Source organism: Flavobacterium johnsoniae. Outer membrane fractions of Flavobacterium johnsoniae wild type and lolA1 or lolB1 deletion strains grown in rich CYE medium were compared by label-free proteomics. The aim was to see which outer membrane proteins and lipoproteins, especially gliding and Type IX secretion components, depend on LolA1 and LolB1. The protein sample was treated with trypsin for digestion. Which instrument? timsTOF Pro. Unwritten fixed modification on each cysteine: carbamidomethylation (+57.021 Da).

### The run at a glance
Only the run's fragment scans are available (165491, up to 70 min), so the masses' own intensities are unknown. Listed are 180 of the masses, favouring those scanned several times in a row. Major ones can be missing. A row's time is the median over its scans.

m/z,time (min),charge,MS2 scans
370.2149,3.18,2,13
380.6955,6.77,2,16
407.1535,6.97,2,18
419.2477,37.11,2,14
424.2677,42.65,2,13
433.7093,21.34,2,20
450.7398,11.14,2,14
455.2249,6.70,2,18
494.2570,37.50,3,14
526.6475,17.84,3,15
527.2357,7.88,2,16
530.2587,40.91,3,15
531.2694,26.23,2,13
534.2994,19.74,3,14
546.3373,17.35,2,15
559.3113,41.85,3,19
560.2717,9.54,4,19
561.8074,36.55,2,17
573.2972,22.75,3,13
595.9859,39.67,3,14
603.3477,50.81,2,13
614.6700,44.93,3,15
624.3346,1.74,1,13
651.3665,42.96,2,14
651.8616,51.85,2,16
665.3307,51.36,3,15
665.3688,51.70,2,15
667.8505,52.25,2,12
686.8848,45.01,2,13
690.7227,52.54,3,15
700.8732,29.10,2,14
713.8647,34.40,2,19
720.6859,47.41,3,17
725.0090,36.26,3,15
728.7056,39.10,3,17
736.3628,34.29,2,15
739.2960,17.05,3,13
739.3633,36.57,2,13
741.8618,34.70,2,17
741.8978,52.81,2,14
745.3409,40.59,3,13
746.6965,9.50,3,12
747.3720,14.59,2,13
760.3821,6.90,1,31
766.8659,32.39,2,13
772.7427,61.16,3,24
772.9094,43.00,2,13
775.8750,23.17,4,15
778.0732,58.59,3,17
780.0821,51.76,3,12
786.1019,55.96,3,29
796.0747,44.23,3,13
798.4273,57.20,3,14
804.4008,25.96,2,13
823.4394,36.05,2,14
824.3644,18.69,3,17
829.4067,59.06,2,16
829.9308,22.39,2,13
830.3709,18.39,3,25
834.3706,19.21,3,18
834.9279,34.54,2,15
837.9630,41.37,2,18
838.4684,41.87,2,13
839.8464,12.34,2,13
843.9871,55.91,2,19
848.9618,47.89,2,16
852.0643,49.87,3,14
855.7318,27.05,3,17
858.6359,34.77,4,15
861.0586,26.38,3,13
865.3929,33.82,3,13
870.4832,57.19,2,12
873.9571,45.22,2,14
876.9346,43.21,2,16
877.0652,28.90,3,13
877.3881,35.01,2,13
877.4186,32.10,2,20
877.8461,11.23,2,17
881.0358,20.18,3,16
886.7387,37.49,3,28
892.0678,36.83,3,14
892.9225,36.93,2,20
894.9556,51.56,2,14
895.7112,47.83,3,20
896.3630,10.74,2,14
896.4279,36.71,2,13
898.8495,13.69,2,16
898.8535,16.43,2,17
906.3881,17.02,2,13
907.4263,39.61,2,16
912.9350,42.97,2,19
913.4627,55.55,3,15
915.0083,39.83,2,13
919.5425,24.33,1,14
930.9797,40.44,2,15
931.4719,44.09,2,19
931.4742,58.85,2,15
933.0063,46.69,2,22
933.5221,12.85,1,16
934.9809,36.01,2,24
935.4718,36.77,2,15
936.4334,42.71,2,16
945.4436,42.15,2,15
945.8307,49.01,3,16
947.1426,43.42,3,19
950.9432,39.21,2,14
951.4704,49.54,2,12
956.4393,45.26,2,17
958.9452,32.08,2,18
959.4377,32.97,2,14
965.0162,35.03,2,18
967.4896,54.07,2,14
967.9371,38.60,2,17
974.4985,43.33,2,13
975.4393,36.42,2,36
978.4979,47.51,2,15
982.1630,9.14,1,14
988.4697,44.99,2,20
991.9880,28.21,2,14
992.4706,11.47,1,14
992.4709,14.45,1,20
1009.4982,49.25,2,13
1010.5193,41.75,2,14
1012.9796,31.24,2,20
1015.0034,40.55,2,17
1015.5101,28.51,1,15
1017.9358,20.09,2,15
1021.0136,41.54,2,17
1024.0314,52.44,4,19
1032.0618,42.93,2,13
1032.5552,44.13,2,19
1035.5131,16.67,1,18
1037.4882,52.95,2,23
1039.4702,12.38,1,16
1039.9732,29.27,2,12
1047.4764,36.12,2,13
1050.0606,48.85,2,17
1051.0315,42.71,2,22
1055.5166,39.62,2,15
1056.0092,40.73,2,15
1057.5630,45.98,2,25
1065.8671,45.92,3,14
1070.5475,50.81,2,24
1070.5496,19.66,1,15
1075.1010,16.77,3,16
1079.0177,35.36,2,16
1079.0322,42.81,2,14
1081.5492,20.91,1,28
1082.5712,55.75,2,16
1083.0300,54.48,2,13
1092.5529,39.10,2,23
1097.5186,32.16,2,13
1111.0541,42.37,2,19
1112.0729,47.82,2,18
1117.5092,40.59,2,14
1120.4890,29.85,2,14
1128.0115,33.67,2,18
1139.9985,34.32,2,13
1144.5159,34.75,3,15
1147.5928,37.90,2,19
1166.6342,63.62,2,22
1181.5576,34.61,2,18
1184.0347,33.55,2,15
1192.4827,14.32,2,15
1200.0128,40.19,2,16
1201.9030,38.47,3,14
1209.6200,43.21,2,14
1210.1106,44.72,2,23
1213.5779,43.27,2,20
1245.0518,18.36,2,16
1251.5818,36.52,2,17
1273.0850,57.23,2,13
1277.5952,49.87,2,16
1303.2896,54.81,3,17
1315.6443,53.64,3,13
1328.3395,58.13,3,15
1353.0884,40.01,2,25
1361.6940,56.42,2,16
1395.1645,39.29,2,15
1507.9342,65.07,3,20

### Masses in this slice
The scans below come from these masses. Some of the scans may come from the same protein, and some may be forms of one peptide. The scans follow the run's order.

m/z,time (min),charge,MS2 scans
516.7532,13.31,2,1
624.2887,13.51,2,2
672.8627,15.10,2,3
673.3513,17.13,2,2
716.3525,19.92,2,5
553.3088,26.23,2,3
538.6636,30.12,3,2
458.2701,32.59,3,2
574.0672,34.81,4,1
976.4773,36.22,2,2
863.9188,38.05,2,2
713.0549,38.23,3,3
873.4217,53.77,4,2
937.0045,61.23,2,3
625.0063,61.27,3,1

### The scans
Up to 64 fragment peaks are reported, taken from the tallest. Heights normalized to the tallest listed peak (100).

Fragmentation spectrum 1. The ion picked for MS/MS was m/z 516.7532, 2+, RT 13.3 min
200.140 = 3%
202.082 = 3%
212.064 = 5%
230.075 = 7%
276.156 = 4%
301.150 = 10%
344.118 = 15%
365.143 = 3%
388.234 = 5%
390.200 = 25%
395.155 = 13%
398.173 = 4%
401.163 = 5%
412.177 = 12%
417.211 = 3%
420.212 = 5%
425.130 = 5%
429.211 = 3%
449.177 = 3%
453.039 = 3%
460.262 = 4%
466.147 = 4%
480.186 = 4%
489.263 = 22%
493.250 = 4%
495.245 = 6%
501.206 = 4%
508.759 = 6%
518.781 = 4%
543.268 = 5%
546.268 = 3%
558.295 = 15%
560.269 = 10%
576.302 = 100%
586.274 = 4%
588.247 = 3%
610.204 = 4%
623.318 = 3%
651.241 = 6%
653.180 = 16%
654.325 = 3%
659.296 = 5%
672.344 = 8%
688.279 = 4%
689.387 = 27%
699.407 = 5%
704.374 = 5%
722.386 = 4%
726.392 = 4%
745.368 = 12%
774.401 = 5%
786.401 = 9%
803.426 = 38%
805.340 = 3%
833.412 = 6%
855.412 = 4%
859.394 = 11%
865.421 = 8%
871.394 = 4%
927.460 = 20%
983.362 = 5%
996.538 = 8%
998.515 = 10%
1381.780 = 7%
Fragment assignments: y2 (276.156), y3 (390.200), y4 (489.263), y5 (576.302), y6 (689.387), y7 (803.426), b2 (230.075), b3 (344.118), y5-H2O (558.295), y6-NH3 (672.344), y7-NH3 (786.401), b2-H2O (212.064), a2 (202.082), internal SVN (301.150), internal NNIS (429.211)
Candidate peptides:
1) DNNISVNEK (almost certain, 99%)
Protein: Transcriptional regulator, LacI family (Fjoh_1615, A5FJH4)

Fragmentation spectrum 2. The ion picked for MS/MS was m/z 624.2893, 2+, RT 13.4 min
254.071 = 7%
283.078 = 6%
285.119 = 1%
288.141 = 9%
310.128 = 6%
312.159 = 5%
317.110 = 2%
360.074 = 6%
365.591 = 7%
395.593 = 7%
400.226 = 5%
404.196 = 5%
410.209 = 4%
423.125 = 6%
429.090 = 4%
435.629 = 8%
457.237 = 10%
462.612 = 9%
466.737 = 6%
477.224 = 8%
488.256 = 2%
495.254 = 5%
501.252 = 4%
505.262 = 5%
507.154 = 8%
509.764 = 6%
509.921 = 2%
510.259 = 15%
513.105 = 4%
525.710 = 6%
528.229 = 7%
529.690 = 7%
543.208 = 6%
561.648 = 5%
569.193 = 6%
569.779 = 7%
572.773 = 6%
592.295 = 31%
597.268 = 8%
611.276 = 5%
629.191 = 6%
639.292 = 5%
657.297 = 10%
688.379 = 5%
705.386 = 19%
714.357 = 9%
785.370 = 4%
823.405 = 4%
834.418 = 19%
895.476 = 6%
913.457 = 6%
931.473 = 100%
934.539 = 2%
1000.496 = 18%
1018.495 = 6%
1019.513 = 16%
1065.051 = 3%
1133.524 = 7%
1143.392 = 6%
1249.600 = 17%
Fragment assignments: y4 (505.262), y5 (592.295), y6 (705.386), y7 (834.418), y8 (931.473), y9 (1018.495), y9(2+) (509.764), y10 (1133.524), b3 (317.110), b5 (543.208), y5-NH3(2+) (288.141), y8-H2O (913.457), y8-H2O(2+) (457.237), y9-H2O (1000.496), y9-NH3(2+) (501.252)
Candidate peptides:
1) NDSPEISEQTK (almost certain, 99%)
Protein: Transcriptional regulator, LacI family (Fjoh_1615, A5FJH4)

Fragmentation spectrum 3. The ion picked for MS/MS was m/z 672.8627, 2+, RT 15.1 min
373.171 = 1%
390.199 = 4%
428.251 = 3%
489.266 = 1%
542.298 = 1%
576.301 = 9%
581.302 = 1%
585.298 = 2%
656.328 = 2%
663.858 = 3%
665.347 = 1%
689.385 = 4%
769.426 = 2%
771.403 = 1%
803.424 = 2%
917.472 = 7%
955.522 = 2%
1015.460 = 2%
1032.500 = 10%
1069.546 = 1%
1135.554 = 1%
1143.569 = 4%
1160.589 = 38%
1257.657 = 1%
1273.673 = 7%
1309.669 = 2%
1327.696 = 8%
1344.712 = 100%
Relative to scan 1, the neutral mass is about 312.22 Da heavier. Shared peaks include scan 1's y3, y4, y5, y6 and y7. Moved by the same mass: scan 1's b2 to 542.298 (b5 here), b3 to 656.328 (b6 here).
Fragment assignments: y3 (390.199), y4 (489.266), y5 (576.301), y6 (689.385), y7 (803.424), y8 (917.472), y9 (1032.500), y10 (1160.589), y11 (1273.673), b4 (428.251), b5 (542.298), b6 (656.328), b7 (769.426), b9 (955.522), b10 (1069.546), y3-NH3 (373.171), y9-NH3 (1015.460), y10-NH3 (1143.569), p-H2O(2+) (663.858), p (1344.712)
Candidate peptides:
1) ALKDNNISVNEK (almost certain, 99%)
Protein: Transcriptional regulator, LacI family (Fjoh_1615, A5FJH4)

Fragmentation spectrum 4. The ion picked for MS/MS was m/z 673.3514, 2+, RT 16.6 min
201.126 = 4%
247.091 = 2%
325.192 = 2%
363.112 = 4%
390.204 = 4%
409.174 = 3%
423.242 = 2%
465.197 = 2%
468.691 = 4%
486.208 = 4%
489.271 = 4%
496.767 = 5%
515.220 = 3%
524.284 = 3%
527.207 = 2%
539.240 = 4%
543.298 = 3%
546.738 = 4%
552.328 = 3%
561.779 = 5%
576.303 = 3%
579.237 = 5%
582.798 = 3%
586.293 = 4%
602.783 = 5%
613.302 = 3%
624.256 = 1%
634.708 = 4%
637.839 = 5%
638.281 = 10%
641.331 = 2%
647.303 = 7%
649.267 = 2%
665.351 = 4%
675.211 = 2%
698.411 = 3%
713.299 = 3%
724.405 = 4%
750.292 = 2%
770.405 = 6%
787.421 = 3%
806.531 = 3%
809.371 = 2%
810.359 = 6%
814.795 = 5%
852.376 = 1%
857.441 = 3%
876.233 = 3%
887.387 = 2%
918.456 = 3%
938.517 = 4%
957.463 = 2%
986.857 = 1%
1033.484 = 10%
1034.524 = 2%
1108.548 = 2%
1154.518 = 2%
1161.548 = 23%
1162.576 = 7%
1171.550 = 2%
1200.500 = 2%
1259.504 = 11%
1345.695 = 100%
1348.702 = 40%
Fragment assignments: y3 (390.204), y4 (489.271), y5 (576.303), y8 (918.456), y9 (1033.484), y11(2+) (637.839), b7 (770.405), b8 (857.441), b5-H2O (524.284)
Candidate peptides:
1) ALKDNN[+0.9840]ISVNEK (about even, 45%)
2) ALKDN[+0.9840]NISVNEK (less likely, 30%)
These differ only in where the modification sits.
Protein: Transcriptional regulator, LacI family (Fjoh_1615, A5FJH4), if the peptide is right

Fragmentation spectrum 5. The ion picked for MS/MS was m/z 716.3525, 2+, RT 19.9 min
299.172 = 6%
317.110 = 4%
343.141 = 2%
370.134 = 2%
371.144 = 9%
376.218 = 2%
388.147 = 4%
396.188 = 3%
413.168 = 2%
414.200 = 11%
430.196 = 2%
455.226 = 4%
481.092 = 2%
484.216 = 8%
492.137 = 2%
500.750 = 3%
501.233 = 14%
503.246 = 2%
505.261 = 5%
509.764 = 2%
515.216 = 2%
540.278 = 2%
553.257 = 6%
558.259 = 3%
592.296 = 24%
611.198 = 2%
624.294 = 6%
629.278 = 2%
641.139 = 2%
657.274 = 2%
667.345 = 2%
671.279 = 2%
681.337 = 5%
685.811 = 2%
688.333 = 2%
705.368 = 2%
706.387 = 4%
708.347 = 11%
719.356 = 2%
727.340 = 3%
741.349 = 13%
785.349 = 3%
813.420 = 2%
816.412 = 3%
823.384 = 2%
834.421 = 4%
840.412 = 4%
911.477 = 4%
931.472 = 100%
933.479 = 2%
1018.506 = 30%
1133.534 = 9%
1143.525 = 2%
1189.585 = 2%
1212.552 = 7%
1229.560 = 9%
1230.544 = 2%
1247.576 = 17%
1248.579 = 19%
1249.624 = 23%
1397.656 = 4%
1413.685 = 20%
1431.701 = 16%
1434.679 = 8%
Relative to scan 2, this peptide measures about 184.13 Da heavier. The peaks in common include scan 2's y4, y5, y7, y8, y9, y9(2+) and y10. Shifted by that mass: that scan's b3 to 501.233 (b5 here).
Fragment assignments: y3 (376.218), y4 (505.261), y5 (592.296), y6 (705.368), y7 (834.421), y8 (931.472), y9 (1018.506), y9(2+) (509.764), y10 (1133.534), y11 (1247.576), y11(2+) (624.294), b3 (299.172), b4 (414.200), b5 (501.233), b8 (840.412), y7-H2O (816.412), y9-H2O(2+) (500.750), y10-H2O(2+) (558.259), y11-H2O (1229.560), y11-NH3 (1230.544), b4-H2O (396.188), b8-NH3 (823.384), p (1431.701), internal NDS (317.110), internal LNDS (430.196), y11+i (1248.579)
Candidate peptides:
1) ALNDSPEISEQTK (almost certain, 99%)
Protein: Transcriptional regulator, LacI family (Fjoh_1615, A5FJH4)

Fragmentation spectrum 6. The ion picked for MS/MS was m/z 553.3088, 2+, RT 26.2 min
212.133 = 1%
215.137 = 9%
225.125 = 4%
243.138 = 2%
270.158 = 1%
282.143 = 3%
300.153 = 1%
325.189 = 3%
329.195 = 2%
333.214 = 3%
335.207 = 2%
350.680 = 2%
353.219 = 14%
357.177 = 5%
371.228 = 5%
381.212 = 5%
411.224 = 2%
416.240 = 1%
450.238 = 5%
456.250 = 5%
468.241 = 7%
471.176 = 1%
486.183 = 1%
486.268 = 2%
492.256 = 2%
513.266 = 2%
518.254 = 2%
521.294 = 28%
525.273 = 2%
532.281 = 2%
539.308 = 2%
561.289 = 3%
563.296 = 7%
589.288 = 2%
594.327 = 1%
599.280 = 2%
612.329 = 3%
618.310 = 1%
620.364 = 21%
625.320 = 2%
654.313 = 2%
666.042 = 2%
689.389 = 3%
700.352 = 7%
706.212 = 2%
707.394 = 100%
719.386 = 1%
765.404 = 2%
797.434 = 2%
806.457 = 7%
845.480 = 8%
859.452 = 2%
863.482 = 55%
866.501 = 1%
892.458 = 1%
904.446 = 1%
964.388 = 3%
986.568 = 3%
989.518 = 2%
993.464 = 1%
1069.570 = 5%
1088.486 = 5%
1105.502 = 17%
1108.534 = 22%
Fragment assignments: y3 (333.214), y5 (521.294), y6 (620.364), y7 (707.394), y8 (806.457), y9 (863.482), b2 (243.138), b3 (300.153), y7-H2O (689.389), y9-H2O (845.480), b2-H2O (225.125), b3-H2O (282.143), b4-H2O (381.212), b5-H2O (468.241), a2 (215.137)
Candidate peptides:
1) ELGVSVSTVSK (almost certain, 99%)
Protein: Transcriptional regulator, LacI family (Fjoh_1615, A5FJH4)

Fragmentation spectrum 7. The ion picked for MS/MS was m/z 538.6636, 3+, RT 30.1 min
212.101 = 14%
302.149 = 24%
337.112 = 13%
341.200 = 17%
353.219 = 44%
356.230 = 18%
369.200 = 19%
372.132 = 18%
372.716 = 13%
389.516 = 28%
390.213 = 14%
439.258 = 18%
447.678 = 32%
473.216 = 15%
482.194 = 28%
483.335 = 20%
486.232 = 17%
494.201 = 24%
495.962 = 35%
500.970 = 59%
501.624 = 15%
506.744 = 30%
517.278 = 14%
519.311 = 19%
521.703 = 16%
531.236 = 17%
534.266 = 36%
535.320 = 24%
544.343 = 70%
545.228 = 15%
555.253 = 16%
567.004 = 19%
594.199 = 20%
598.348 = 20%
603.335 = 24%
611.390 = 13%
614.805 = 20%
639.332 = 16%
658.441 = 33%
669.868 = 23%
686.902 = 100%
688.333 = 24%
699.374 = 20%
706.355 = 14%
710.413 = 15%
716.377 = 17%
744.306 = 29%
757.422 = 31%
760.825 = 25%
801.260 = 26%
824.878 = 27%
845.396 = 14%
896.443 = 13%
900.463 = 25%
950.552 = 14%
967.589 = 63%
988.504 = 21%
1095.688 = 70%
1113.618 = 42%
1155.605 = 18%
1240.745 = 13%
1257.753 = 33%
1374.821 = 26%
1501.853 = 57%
Fragment assignments: y5 (544.343), y9 (967.589), y10 (1095.688), y12(2+) (686.902), y13(3+) (500.970), b3 (356.230), b11 (1240.745)
Candidate peptides:
1) LKNYKPNVIGLNLK (highly likely, 90%)
Protein: Transcriptional regulator, LacI family (Fjoh_1615, A5FJH4)

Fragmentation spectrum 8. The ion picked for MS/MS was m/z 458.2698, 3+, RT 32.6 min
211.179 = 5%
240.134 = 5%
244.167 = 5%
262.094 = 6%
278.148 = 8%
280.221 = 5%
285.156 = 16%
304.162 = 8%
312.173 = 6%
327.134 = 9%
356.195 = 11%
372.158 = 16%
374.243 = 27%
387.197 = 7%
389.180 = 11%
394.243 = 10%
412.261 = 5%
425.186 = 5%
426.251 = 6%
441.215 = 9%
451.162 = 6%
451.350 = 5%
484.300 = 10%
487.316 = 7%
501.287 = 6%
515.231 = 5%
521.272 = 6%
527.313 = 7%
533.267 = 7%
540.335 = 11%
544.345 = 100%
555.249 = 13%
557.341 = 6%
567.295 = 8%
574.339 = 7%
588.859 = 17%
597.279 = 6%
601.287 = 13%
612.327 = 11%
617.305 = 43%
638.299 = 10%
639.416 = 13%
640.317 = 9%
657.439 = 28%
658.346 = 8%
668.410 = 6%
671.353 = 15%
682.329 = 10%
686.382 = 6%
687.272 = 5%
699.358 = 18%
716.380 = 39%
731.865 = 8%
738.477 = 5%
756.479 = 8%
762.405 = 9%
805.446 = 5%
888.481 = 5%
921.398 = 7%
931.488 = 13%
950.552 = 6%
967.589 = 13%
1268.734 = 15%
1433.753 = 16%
Fragment assignments: y3 (374.243), y4 (487.316), y4(2+) (244.167), y5 (544.345), y6 (657.439), y9 (967.589), y9(2+) (484.300), b5 (617.305), b6 (716.380), y5-NH3 (527.313), y9-NH3 (950.552), b3-NH3 (389.180), b6-NH3 (699.358), internal GLN (285.156)
Candidate peptides:
1) NYKPNVIGLNLK (almost certain, 99%)
Protein: Transcriptional regulator, LacI family (Fjoh_1615, A5FJH4)

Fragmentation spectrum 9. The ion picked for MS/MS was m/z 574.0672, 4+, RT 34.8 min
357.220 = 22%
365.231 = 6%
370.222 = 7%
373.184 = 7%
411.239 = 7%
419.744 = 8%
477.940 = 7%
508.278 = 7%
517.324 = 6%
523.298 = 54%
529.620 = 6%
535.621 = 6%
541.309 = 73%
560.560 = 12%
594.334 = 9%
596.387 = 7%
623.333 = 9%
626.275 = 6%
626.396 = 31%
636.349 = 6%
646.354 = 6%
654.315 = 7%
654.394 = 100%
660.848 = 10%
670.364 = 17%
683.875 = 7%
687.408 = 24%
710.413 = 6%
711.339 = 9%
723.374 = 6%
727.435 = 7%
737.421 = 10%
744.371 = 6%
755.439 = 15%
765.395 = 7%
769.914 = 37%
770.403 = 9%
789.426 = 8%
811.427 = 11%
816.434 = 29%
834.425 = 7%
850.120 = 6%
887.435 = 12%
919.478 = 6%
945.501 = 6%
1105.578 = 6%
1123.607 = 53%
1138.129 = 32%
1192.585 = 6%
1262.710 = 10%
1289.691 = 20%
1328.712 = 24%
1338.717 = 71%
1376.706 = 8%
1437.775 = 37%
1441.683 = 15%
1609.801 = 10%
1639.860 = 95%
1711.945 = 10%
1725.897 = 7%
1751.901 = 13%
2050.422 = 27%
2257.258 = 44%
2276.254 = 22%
Fragment assignments: y7 (687.408), y8 (816.434), y11 (1123.607), y13 (1338.717), y14 (1437.775), y15(2+) (769.914), y16 (1639.860), y19(3+) (646.354), b3 (357.220), b5 (541.309), b6 (654.394), b7 (755.439), y7-NH3 (670.364), y11-H2O (1105.578), y13-H2O(2+) (660.848), y16-H2O(2+) (811.427), b5-H2O (523.298), b7-H2O (737.421), b8-H2O(2+) (419.744), b12-H2O (1289.691), a6 (626.396)
Candidate peptides:
1) RLSPSLTTVSQHGIEIGEVAAK (highly likely, 90%)
Protein: Transcriptional regulator, LacI family (Fjoh_1615, A5FJH4)

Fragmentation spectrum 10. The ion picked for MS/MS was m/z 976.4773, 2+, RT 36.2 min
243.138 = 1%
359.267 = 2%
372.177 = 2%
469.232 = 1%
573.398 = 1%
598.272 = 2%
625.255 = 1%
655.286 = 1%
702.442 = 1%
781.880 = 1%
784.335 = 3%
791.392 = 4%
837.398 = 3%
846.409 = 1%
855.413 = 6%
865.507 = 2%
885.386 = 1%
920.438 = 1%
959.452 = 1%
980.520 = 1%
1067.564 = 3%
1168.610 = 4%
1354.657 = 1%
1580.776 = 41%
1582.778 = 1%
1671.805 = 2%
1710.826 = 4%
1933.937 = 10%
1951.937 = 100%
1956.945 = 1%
Fragment assignments: y3 (359.267), y5 (573.398), y6 (702.442), y7 (865.507), y8 (980.520), y9 (1067.564), y10 (1168.610), y12 (1354.657), y14 (1580.776), y15(2+) (855.413), b2 (243.138), b3 (372.177), b4 (469.232), b5 (598.272), b6 (655.286), b7 (784.335), b8 (885.386), y14-H2O(2+) (781.880), y15-H2O(2+) (846.409), p (1951.937)
Candidate peptides:
1) LEEPEGETSDYETIVIK (almost certain, 99%)
Protein: Transcriptional regulator, LacI family (Fjoh_1615, A5FJH4)

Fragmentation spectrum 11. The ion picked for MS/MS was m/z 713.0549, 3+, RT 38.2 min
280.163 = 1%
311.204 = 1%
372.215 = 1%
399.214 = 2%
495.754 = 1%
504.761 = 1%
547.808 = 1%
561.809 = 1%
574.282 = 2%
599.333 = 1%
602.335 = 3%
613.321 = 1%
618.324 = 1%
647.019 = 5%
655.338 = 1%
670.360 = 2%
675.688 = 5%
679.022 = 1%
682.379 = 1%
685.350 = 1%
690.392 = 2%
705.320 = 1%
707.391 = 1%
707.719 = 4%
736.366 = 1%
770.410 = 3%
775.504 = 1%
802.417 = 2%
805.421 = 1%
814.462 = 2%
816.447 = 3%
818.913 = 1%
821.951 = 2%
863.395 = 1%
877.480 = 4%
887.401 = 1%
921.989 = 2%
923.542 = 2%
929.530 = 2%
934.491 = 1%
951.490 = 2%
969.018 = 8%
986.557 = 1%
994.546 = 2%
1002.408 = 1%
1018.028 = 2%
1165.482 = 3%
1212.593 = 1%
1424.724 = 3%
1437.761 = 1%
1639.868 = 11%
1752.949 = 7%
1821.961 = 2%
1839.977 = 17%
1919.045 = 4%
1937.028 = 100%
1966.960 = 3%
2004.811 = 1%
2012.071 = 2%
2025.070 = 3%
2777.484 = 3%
Relative to scan 9, this peptide measures about 156.10 Da lighter. The peaks in common include that scan's y8, y14 and y16. Moved by the same mass: that scan's b7 to 599.333 (b6 here).
Fragment assignments: y8 (816.447), y9 (929.530), y10 (986.557), y14 (1437.761), y16 (1639.868), y17 (1752.949), y18 (1839.977), y19 (1937.028), y19(2+) (969.018), b6 (599.333), y18-H2O (1821.961), y19-H2O (1919.045), b3-H2O (280.163), b7-H2O (682.379), b16-NH3(2+) (802.417), b19-H2O(2+) (951.490)
Candidate peptides:
1) LSPSLTTVSQHGIEIGEVAAK (highly likely, 90%)
Protein: Transcriptional regulator, LacI family (Fjoh_1615, A5FJH4)

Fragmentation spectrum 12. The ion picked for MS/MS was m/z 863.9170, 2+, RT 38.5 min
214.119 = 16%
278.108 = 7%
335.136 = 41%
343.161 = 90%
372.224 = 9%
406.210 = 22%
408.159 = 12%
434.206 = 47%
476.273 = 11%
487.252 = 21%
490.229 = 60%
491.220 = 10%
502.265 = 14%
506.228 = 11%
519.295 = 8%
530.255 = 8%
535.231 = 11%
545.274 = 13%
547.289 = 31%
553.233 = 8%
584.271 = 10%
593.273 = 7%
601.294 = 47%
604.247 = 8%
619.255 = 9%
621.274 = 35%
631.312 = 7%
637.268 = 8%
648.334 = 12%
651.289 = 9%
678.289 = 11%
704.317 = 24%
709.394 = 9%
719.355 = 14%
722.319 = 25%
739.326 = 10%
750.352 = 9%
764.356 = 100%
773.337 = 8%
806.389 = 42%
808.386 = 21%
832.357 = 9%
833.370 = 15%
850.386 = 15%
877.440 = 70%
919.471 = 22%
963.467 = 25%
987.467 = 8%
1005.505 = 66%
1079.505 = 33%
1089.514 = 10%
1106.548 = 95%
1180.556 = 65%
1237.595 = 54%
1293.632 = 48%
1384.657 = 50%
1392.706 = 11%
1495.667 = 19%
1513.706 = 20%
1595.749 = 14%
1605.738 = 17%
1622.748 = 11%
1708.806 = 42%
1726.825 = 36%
Fragment assignments: y4 (476.273), y6 (719.355), y7 (806.389), y8 (919.471), y9 (1079.505), y10 (1180.556), y11 (1293.632), y12 (1392.706), b3 (335.136), b4 (434.206), b5 (547.289), b6 (648.334), b5-NH3 (530.255), b6-NH3 (631.312), a4 (406.210), a5 (519.295), p (1726.825)
Candidate peptides:
1) GYNVITCISNESLEK (almost certain, 99%)
Protein: Transcriptional regulator, LacI family (Fjoh_1615, A5FJH4)

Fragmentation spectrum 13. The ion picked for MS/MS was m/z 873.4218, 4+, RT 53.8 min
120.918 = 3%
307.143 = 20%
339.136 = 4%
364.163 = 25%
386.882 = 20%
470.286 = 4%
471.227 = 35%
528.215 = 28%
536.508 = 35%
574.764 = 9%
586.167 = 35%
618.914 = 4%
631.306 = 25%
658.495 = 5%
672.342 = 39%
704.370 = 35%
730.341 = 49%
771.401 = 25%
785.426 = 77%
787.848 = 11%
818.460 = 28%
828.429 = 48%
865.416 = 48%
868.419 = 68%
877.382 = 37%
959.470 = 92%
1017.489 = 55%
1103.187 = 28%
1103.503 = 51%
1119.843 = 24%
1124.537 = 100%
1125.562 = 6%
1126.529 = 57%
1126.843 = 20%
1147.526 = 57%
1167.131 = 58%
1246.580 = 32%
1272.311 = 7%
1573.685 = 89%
Fragment assignments: y2 (307.143), y3 (364.163), y6 (704.370), y15(2+) (828.429), y17(2+) (959.470), y30(3+) (1126.529), b12(2+) (672.342), b14 (1573.685)
Candidate peptides:
1) IADEVDCDKVVVDDFDSALNSTQHLINLGCK (about even, 60%)
Protein: Transcriptional regulator, LacI family (Fjoh_1615, A5FJH4), if the peptide is right

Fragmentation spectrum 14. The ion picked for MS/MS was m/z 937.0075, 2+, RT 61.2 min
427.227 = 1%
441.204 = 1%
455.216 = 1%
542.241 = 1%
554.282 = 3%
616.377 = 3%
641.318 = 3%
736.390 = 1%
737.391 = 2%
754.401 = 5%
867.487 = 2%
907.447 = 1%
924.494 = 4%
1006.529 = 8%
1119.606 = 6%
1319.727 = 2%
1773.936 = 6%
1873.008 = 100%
Fragment assignments: y6 (616.377), y10 (1006.529), y11 (1119.606), y13 (1319.727), y17 (1773.936), b4 (441.204), b5 (554.282), b6 (641.318), b7 (754.401), b8 (867.487), b9 (924.494), b7-H2O (736.390), p (1873.008), internal PEDI (455.216), internal PEDIS (542.241)
Candidate peptides:
1) VPEDISIIGFADGILASR (highly likely, 90%)
Protein: Transcriptional regulator, LacI family (Fjoh_1615, A5FJH4)

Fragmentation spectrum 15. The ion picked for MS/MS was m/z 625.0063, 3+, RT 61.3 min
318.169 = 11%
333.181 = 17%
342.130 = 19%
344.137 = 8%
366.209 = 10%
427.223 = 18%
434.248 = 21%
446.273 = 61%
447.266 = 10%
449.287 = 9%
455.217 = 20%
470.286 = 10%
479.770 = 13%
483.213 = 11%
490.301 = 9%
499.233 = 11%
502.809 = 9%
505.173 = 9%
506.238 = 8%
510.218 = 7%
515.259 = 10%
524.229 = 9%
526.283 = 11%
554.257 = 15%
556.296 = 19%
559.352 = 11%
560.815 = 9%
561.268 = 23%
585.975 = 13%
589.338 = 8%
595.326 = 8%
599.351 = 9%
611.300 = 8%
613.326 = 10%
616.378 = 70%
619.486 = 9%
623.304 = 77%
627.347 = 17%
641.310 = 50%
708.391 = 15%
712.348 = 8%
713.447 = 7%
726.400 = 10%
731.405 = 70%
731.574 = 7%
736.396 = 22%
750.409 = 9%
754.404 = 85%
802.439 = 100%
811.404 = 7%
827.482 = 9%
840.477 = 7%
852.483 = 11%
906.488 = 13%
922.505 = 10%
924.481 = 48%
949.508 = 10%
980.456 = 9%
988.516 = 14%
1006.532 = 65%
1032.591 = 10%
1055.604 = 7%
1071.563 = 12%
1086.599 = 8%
Same neutral mass as scan 14, at another charge and at about the same time. Shared peaks include that scan's b6, b7, y6 and y10.
Fragment assignments: y4 (446.273), y5 (559.352), y6 (616.378), y7 (731.405), y7(2+) (366.209), y8 (802.439), y9 (949.508), y10 (1006.532), b6 (641.310), b7 (754.404), b10 (1071.563), y6-NH3 (599.351), y10-H2O (988.516), y14-NH3(2+) (708.391), b6-H2O (623.304), b7-H2O (736.396), b9-H2O (906.488), a7 (726.400), internal PED (342.130), internal PEDI (455.217)
Candidate peptides:
1) VPEDISIIGFADGILASR (almost certain, 99%)
Protein: Transcriptional regulator, LacI family (Fjoh_1615, A5FJH4)

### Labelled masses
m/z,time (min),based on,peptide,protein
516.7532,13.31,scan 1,DNNISVNEK,"Transcriptional regulator, LacI family (A5FJH4)"
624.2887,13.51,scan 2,NDSPEISEQTK,"Transcriptional regulator, LacI family (A5FJH4)"
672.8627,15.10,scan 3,ALKDNNISVNEK,"Transcriptional regulator, LacI family (A5FJH4)"
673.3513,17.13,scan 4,ALKDNN[+0.9840]ISVNEK (only a guess),"Transcriptional regulator, LacI family (A5FJH4), if the peptide is right"
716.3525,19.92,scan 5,ALNDSPEISEQTK,"Transcriptional regulator, LacI family (A5FJH4)"
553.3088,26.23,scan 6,ELGVSVSTVSK,"Transcriptional regulator, LacI family (A5FJH4)"
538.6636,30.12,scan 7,LKNYKPNVIGLNLK,"Transcriptional regulator, LacI family (A5FJH4)"
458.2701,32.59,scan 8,NYKPNVIGLNLK,"Transcriptional regulator, LacI family (A5FJH4)"
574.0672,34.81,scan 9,RLSPSLTTVSQHGIEIGEVAAK,"Transcriptional regulator, LacI family (A5FJH4)"
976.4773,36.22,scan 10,LEEPEGETSDYETIVIK,"Transcriptional regulator, LacI family (A5FJH4)"
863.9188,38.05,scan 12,GYNVITCISNESLEK,"Transcriptional regulator, LacI family (A5FJH4)"
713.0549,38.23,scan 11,LSPSLTTVSQHGIEIGEVAAK,"Transcriptional regulator, LacI family (A5FJH4)"
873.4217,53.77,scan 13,IADEVDCDKVVVDDFDSALNSTQHLINLGCK (uncertain),"Transcriptional regulator, LacI family (A5FJH4), if the peptide is right"
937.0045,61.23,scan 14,VPEDISIIGFADGILASR,"Transcriptional regulator, LacI family (A5FJH4)"
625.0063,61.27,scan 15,VPEDISIIGFADGILASR,"Transcriptional regulator, LacI family (A5FJH4)"

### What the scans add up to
- Scans 1, 2, 3, 5, 6, 7, 8, 9, 10, 11, 12, 14 and 15: 12 peptides of Transcriptional regulator, LacI family (Fjoh_1615, A5FJH4). These scans cover residues 13-36, 45-58, 92-106, 209-220, 268-307 and 313-329 of its 341 residues. Scans 4 and 13 may belong here too.